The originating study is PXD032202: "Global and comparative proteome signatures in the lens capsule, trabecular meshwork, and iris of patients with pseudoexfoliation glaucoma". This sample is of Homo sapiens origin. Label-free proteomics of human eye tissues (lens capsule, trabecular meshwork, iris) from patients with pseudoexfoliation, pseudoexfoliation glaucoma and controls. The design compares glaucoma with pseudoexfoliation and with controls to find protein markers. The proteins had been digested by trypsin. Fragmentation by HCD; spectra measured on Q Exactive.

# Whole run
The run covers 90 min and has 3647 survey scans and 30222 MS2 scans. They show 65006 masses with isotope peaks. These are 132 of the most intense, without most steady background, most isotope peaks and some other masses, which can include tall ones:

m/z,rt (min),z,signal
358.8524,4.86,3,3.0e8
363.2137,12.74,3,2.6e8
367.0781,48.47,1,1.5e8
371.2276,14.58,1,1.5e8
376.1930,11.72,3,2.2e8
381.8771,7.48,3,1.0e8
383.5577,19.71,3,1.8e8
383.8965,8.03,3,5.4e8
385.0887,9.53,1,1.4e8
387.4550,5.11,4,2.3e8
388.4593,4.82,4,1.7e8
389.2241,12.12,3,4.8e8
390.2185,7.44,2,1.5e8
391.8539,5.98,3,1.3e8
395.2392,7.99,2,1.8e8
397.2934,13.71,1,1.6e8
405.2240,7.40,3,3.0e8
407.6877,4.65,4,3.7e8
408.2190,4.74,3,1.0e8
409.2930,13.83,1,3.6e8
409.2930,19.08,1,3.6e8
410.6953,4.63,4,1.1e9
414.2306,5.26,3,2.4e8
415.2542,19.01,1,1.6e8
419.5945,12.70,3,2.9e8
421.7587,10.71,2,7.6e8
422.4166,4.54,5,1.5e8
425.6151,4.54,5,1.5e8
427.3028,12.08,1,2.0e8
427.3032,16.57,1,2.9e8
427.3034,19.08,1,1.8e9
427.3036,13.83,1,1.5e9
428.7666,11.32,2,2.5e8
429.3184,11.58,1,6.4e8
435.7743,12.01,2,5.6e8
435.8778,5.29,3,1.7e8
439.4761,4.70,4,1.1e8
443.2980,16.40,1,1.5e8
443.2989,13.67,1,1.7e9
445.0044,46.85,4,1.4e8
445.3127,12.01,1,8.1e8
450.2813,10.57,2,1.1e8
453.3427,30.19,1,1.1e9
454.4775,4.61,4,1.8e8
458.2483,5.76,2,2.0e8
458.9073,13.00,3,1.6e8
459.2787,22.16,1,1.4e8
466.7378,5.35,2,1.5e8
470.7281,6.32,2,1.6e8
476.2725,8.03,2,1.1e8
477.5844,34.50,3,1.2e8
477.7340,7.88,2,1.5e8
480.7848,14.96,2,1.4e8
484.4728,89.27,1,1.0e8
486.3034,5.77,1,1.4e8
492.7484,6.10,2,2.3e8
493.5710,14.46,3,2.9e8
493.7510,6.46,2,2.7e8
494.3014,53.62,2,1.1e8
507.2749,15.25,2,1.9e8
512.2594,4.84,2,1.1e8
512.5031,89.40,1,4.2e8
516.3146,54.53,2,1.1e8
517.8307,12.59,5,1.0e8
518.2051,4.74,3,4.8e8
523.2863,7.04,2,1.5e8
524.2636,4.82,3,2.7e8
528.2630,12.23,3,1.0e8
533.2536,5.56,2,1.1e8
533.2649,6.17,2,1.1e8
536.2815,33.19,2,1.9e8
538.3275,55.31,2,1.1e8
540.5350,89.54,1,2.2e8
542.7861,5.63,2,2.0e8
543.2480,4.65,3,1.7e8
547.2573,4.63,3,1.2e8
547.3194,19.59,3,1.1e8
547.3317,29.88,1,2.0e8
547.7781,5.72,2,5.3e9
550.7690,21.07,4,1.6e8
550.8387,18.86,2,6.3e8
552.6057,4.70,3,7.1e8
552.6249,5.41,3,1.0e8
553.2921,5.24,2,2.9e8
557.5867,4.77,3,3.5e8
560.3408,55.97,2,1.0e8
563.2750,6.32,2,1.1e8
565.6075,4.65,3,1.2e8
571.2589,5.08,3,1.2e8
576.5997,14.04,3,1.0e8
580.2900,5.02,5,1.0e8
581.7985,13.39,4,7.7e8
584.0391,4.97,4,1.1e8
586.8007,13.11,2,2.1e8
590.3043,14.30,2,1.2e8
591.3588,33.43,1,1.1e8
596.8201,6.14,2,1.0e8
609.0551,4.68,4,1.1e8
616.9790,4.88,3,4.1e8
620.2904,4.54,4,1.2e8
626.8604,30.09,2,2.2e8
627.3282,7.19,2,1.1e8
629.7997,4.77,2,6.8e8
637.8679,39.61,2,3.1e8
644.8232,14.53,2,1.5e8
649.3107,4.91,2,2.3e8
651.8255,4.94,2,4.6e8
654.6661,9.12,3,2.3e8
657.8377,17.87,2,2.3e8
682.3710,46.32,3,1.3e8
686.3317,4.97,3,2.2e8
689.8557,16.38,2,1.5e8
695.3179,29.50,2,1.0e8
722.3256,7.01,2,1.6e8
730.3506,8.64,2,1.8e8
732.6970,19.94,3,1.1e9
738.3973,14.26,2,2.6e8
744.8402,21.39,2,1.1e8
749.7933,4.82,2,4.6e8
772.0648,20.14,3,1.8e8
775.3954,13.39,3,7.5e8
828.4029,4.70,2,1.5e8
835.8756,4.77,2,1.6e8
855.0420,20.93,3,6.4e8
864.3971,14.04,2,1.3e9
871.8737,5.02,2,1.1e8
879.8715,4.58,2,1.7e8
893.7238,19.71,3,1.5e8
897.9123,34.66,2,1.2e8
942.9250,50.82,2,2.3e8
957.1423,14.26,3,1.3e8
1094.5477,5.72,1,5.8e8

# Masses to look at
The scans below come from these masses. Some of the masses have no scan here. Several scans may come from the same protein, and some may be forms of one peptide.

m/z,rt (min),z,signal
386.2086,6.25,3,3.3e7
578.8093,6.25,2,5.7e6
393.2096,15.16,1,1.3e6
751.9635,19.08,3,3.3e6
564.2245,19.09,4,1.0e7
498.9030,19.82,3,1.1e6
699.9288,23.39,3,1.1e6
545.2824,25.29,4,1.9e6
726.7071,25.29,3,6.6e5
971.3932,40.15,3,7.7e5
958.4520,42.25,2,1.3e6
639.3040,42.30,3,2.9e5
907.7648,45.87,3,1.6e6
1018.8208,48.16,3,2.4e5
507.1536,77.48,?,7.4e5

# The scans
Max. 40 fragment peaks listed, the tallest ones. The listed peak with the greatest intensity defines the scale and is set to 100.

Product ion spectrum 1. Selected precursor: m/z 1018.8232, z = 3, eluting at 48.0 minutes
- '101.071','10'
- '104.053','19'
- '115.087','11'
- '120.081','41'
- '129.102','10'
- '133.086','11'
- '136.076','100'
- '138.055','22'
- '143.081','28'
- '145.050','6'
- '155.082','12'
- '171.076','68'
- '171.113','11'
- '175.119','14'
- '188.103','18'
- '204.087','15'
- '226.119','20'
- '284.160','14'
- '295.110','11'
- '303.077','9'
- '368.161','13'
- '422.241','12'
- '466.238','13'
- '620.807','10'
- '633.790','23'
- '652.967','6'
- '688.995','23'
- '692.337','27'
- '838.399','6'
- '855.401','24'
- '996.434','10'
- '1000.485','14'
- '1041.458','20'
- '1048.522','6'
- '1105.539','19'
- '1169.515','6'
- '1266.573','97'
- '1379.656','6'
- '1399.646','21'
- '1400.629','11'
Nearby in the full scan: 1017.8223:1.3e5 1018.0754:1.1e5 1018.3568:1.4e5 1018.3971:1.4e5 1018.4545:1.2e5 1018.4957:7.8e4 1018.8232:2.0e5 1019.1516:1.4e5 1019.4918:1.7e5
Explained peaks:
101.071	imm. Q
104.053	imm. M
120.081	imm. F
136.076	imm. Y
171.113	b2
175.119	y1
226.119	int(PQ)
295.110	int(YM)
466.238	y3
633.790	y10²⁺
692.337	y5
838.399	b14²⁺
855.401	y6
1041.458	y8
1048.522	b9
1105.539	b10
1169.515	y9
1266.573	y10
1379.656	y11
1399.646	b12
Leading candidate: AVYERPNFAGYMYILPQGEYPEYQR (prob. 0.99)

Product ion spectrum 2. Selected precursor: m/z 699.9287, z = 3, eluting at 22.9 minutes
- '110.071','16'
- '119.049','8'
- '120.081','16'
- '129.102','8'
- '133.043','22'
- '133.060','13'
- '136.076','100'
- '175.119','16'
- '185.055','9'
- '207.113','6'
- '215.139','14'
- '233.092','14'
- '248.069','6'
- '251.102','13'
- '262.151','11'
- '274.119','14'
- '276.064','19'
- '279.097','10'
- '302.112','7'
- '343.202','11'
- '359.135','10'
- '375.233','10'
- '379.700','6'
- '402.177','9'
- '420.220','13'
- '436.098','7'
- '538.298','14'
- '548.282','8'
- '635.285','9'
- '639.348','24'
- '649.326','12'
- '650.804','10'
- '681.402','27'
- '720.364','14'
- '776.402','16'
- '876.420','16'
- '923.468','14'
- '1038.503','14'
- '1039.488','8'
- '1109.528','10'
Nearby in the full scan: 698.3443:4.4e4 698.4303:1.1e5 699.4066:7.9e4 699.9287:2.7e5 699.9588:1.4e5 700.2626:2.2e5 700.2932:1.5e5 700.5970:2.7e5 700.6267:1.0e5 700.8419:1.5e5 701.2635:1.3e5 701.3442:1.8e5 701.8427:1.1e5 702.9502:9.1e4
Explained peaks:
110.071	imm. H
120.081	imm. F
133.043	imm. C(cam)
136.076	imm. Y
175.119	y1
248.069	int(DC(cam)-CO)
251.102	a2
262.151	y2
276.064	int(DC(cam))
279.097	b2
375.233	y3
379.700	y6-H2O²⁺
402.177	int(HTY)
538.298	y4
635.285	y10²⁺
639.348	y5
776.402	y6
923.468	y7
1038.503	y8
1109.528	y9
Leading candidate: YDC(cam)DC(cam)DC(cam)ADFHTYLSR (prob. 0.99)

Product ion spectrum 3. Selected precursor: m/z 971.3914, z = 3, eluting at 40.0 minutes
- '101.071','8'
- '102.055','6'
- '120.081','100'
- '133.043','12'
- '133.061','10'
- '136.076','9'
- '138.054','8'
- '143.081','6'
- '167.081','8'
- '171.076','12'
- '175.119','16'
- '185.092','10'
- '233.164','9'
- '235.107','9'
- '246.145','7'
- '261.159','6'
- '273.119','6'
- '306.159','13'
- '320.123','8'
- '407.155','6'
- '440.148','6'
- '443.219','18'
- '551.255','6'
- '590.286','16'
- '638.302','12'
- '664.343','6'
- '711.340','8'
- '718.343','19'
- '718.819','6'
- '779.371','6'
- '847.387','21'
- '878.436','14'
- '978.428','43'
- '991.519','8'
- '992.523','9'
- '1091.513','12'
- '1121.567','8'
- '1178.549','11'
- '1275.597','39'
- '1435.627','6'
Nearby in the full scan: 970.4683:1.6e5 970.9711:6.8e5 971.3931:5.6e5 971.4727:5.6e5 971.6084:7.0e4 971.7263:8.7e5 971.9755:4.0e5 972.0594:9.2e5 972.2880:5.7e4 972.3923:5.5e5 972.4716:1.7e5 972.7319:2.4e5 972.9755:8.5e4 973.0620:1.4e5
Explained peaks:
101.071	imm. Q
102.055	imm. E
120.081	imm. F
133.043	imm. C(cam)
136.076	imm. Y
167.081	int(PS-H2O)
175.119	y1
185.092	int(PS)
235.107	int(FS)
273.119	int(SGQ)
306.159	y2
320.123	b3
407.155	b4
440.148	int(M(ox)YE)
443.219	y3
590.286	y4
638.302	y10²⁺
718.343	y5
847.387	y6
978.428	y7
1091.513	y8
1178.549	y9
1275.597	y10
1435.627	y11
Leading candidate: GDFSGQM(ox)YETTEDC(cam)PSIMEQFHMR (prob. 0.99)

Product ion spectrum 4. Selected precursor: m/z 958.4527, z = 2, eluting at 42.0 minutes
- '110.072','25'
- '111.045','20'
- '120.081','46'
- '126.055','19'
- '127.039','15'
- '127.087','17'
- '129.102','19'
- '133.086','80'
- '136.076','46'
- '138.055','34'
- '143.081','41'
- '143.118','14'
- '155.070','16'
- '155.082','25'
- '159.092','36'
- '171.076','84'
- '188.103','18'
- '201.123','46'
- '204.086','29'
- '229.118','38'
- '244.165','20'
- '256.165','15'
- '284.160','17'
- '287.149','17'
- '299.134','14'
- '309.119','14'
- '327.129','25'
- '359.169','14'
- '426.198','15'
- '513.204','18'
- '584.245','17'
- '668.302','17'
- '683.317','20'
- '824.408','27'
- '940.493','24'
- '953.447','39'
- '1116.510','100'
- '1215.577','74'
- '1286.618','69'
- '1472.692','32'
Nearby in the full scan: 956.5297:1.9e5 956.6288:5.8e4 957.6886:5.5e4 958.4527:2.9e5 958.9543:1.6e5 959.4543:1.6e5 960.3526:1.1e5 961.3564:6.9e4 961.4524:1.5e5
Explained peaks:
120.081	imm. F
136.076	imm. Y
159.092	imm. W
201.123	a2
229.118	b2
359.169	int(TWA)
426.198	b5-H2O
668.302	y6
683.317	b7-H2O
824.408	y7
953.447	y8
1116.510	y9
1215.577	y10
1286.618	y11
1472.692	y12
Leading candidate: VEGGTWAVYERPNFAGY (prob. 0.99)

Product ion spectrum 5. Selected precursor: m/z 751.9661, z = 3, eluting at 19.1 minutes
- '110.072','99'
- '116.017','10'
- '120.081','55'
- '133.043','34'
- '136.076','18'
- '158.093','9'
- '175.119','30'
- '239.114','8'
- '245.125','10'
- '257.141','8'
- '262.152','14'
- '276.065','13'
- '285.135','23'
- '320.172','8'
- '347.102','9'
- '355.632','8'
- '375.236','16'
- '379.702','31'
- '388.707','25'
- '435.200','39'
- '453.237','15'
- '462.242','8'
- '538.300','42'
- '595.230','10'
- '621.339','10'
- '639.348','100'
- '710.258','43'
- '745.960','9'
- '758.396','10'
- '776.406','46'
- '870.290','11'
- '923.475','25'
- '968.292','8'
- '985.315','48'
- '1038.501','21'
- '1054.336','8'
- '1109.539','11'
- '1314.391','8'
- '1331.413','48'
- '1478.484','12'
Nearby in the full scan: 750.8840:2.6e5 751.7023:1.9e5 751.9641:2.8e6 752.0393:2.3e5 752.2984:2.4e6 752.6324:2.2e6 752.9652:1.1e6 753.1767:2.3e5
Against scan 2, the neutral mass is about 156.11 Da heavier. Shared peaks include scan 2's y2, y3, y4, y5, y6, y7, y8 and y9. Shifted by that mass: that scan's b2 to 435.200 (b3 here).
Explained peaks:
110.072	imm. H
120.081	imm. F
133.043	imm. C(cam)
136.076	imm. Y
158.093	y1-NH3
175.119	y1
239.114	int(HT)
245.125	y2-NH3
257.141	int(FH-CO)
262.152	y2
276.065	int(DC(cam))
285.135	int(FH)
320.172	b2
347.102	int(DC(cam)A)
355.632	b5²⁺
375.236	y3
379.702	y6-H2O²⁺
388.707	y6²⁺
435.200	b3
453.237	y7-H2O²⁺
462.242	y7²⁺
538.300	y4
595.230	b4
621.339	y5-H2O
639.348	y5
710.258	b5
745.960	parent-H2O³⁺
758.396	y6-H2O
776.406	y6
870.290	b6
923.475	y7
968.292	b7-NH3
985.315	b7
1038.501	y8
1109.539	y9
1314.391	b10-NH3
1331.413	b10
1478.484	b11
Leading candidate: RYDC(cam)DC(cam)DC(cam)ADFHTYLSR (prob. 0.99)

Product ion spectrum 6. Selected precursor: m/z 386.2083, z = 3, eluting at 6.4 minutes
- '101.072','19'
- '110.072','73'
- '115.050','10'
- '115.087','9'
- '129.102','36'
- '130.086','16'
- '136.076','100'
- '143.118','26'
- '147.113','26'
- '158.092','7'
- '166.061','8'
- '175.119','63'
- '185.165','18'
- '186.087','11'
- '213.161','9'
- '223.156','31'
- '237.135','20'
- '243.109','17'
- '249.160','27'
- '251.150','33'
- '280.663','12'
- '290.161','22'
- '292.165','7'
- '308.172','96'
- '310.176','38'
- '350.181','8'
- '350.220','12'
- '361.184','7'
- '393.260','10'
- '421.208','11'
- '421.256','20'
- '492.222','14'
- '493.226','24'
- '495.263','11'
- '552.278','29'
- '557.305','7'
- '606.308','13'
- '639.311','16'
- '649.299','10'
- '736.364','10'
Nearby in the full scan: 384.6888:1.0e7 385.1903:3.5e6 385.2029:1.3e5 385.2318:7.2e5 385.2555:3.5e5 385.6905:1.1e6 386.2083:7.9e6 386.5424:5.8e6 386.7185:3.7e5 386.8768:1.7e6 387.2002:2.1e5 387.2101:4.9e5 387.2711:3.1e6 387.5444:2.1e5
Explained peaks:
101.072	imm. Q
110.072	imm. H
115.050	int(GG)
129.102	y1-H2O
130.086	y1-NH3
136.076	imm. Y
143.118	a2
147.113	y1
158.092	int(GQ-CO)
186.087	int(GQ)
223.156	int(HL-CO)
237.135	int(VH)
243.109	int(GGQ)
251.150	int(HL)
290.161	b3-H2O
292.165	y2-H2O
308.172	b3
310.176	y2
350.220	int(VHL)
393.260	a4
421.208	y3-NH3
421.256	b4
552.278	y5
639.311	y6
736.364	y7
Leading candidate: AVHLPSGGQYK (prob. 0.99)

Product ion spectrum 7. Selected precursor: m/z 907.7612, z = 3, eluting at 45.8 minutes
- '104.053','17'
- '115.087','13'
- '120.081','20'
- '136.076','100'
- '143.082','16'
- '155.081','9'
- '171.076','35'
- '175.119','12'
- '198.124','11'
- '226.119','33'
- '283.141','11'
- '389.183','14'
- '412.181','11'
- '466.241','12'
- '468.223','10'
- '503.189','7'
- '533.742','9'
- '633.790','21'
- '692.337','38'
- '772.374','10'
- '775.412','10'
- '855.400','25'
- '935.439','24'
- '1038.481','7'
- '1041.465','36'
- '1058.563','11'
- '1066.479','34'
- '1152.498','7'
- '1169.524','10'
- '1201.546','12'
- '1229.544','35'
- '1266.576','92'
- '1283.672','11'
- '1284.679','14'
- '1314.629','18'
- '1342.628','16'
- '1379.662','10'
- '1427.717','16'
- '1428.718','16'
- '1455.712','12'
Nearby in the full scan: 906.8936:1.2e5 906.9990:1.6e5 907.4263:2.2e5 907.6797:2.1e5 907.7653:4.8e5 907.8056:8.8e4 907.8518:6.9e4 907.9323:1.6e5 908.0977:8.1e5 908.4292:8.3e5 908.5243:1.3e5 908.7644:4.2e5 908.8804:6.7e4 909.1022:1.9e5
Against scan 1, the neutral mass is about 333.19 Da lighter. Recurring here: that scan's y3, y5, y6, y8, y9, y10, y10²⁺ and y11. Moved by the same mass: scan 1's b12 to 1066.479 (b9 here).
Explained peaks:
104.053	imm. M
120.081	imm. F
136.076	imm. Y
175.119	y1
198.124	int(PQ-CO)
226.119	int(PQ)
283.141	int(PQG)
412.181	int(PQGE)
466.241	y3
468.223	b8²⁺
533.742	b9²⁺
633.790	y10²⁺
692.337	y5
772.374	b7
855.400	y6
935.439	b8
1038.481	a9
1041.465	y8
1066.479	b9
1152.498	y9-NH3
1169.524	y9
1201.546	b20-NH3²⁺
1229.544	b10
1266.576	y10
1314.629	a11
1342.628	b11
1379.662	y11
1427.717	a12
1428.718	a12 13C
1455.712	b12
Leading candidate: ERPNFAGYMYILPQGEYPEYQR (prob. 0.99)

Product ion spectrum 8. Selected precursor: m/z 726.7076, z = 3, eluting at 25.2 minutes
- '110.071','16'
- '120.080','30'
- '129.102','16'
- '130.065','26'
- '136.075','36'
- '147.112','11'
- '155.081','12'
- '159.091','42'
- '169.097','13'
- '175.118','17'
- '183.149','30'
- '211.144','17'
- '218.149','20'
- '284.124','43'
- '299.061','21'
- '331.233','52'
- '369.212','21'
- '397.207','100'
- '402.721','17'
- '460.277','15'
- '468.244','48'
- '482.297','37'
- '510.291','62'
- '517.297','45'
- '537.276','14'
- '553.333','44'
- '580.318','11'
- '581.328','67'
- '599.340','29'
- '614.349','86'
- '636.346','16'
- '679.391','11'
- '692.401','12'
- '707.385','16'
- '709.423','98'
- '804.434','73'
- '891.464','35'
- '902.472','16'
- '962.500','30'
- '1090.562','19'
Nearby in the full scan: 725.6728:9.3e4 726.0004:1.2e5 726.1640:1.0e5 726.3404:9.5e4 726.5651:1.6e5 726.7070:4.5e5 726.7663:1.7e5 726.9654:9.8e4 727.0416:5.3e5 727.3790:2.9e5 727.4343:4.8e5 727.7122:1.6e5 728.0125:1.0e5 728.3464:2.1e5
Explained peaks:
120.080	imm. F
136.075	imm. Y
159.091	imm. W
175.118	y1
402.721	y7²⁺
537.276	y4
636.346	y5
707.385	y6
804.434	y7
891.464	y8
902.472	b7
962.500	y9
1090.562	y11
Leading candidate: EYRKPIDWGAASPAVQSFR (prob. 0.99)

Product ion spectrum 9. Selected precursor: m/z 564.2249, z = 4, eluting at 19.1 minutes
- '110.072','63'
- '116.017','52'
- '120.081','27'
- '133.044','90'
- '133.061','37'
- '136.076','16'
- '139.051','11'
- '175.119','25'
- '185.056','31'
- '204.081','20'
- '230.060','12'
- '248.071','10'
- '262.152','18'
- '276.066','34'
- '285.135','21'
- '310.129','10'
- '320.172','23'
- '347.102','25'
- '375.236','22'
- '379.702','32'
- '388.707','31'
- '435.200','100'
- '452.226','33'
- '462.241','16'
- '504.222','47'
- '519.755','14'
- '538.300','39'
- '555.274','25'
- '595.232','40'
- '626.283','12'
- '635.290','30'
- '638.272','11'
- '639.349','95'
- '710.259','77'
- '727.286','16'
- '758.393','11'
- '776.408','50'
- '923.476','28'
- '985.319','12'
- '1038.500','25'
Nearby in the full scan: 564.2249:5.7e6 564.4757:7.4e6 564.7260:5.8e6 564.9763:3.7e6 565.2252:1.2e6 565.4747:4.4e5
Same neutral mass as scan 5, in a different charge state and at about the same time. The peaks in common include scan 5's y3, y4, y5, y6, y6²⁺, y7, y7²⁺ and y8.
Explained peaks:
110.072	imm. H
120.081	imm. F
133.044	imm. C(cam)
136.076	imm. Y
175.119	y1
248.071	int(DC(cam)-CO)
262.152	y2
276.066	int(DC(cam))
285.135	int(FH)
320.172	b2
347.102	int(DC(cam)A)
375.236	y3
379.702	y6-H2O²⁺
388.707	y6²⁺
435.200	b3
462.241	y7²⁺
519.755	y8²⁺
538.300	y4
555.274	y9²⁺
595.232	b4
626.283	y10-H2O²⁺
635.290	y10²⁺
639.349	y5
710.259	b5
758.393	y6-H2O
776.408	y6
923.476	y7
985.319	b7
1038.500	y8
Leading candidate: RYDC(cam)DC(cam)DC(cam)ADFHTYLSR (prob. 0.99)

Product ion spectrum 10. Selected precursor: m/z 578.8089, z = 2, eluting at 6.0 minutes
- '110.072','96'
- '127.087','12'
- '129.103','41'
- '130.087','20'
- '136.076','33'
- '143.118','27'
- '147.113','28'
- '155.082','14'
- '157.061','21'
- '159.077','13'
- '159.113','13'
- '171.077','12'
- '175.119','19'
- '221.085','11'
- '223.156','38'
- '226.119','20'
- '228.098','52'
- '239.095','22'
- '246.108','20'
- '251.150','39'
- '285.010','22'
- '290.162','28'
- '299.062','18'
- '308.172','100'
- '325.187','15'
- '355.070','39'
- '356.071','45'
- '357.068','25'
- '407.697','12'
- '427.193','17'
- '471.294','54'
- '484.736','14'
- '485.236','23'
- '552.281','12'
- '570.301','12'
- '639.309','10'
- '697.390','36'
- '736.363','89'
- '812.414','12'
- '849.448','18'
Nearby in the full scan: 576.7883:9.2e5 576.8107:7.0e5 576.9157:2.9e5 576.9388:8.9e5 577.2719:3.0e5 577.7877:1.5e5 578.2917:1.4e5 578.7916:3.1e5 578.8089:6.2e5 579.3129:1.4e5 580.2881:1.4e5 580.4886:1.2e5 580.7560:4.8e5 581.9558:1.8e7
Same neutral mass as scan 6, in a different charge state and at about the same time. Recurring here: scan 6's b3, y1, y5, y6 and y7.
Explained peaks:
110.072	imm. H
129.103	y1-H2O
130.087	y1-NH3
136.076	imm. Y
143.118	a2
147.113	y1
223.156	int(HL-CO)
251.150	int(HL)
290.162	b3-H2O
308.172	b3
427.193	int(PSGGQ)
552.281	y5
570.301	parent-NH3²⁺
639.309	y6
736.363	y7
849.448	y8
Leading candidate: AVHLPSGGQYK (prob. 0.99)

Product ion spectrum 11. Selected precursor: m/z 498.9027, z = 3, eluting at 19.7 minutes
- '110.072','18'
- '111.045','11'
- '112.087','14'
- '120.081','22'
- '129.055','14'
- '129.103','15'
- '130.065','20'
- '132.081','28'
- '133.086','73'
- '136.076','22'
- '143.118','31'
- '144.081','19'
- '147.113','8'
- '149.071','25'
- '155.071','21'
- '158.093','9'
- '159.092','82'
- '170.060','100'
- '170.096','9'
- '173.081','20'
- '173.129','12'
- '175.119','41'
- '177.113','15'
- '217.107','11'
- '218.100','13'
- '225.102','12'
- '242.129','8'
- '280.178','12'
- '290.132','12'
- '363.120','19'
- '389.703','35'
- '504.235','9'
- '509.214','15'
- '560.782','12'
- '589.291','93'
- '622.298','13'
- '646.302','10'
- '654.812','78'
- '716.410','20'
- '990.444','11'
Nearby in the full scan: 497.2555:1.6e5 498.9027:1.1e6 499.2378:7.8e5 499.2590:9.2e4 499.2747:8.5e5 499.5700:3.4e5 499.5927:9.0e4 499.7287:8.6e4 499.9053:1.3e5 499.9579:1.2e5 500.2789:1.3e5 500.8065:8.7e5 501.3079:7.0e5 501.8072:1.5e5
Explained peaks:
112.087	imm. R-NH3
158.093	y1-NH3
159.092	imm. W
175.119	y1
290.132	a2
389.703	y6²⁺
504.235	y8²⁺
509.214	y4
560.782	y9²⁺
589.291	y10²⁺
622.298	y5
646.302	y11-NH3²⁺
654.812	y11²⁺
990.444	y8-NH3
Leading candidate: WMGLNDRLSSC(cam)R (prob. 0.99)

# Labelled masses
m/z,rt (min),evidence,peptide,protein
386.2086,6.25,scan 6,AVHLPSGGQYK,CRYGS
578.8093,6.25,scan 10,AVHLPSGGQYK,CRYGS
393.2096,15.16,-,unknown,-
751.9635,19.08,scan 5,RYDC(cam)DC(cam)DC(cam)ADFHTYLSR,CRYGS
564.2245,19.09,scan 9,RYDC(cam)DC(cam)DC(cam)ADFHTYLSR,CRYGS
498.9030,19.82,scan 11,WMGLNDRLSSC(cam)R,CRYGS
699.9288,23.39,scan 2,YDC(cam)DC(cam)DC(cam)ADFHTYLSR,CRYGS
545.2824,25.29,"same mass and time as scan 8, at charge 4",EYRKPIDWGAASPAVQSFR,CRYGS
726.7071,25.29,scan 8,EYRKPIDWGAASPAVQSFR,CRYGS
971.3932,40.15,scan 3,GDFSGQM(ox)YETTEDC(cam)PSIMEQFHMR,CRYGS
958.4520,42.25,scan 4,VEGGTWAVYERPNFAGY,CRYGS
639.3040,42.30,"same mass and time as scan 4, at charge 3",VEGGTWAVYERPNFAGY,CRYGS
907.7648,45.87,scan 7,ERPNFAGYMYILPQGEYPEYQR,CRYGS
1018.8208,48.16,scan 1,AVYERPNFAGYMYILPQGEYPEYQR,CRYGS
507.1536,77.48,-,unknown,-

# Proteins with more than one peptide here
- Scans 1, 2, 3, 4, 5, 6, 7, 8, 9, 10 and 11: 9 peptides of Gamma-crystallin S (CRYGS, P22914). These scans cover residues 20-36, 42-95, 102-125 and 156-174 of its 178 residues.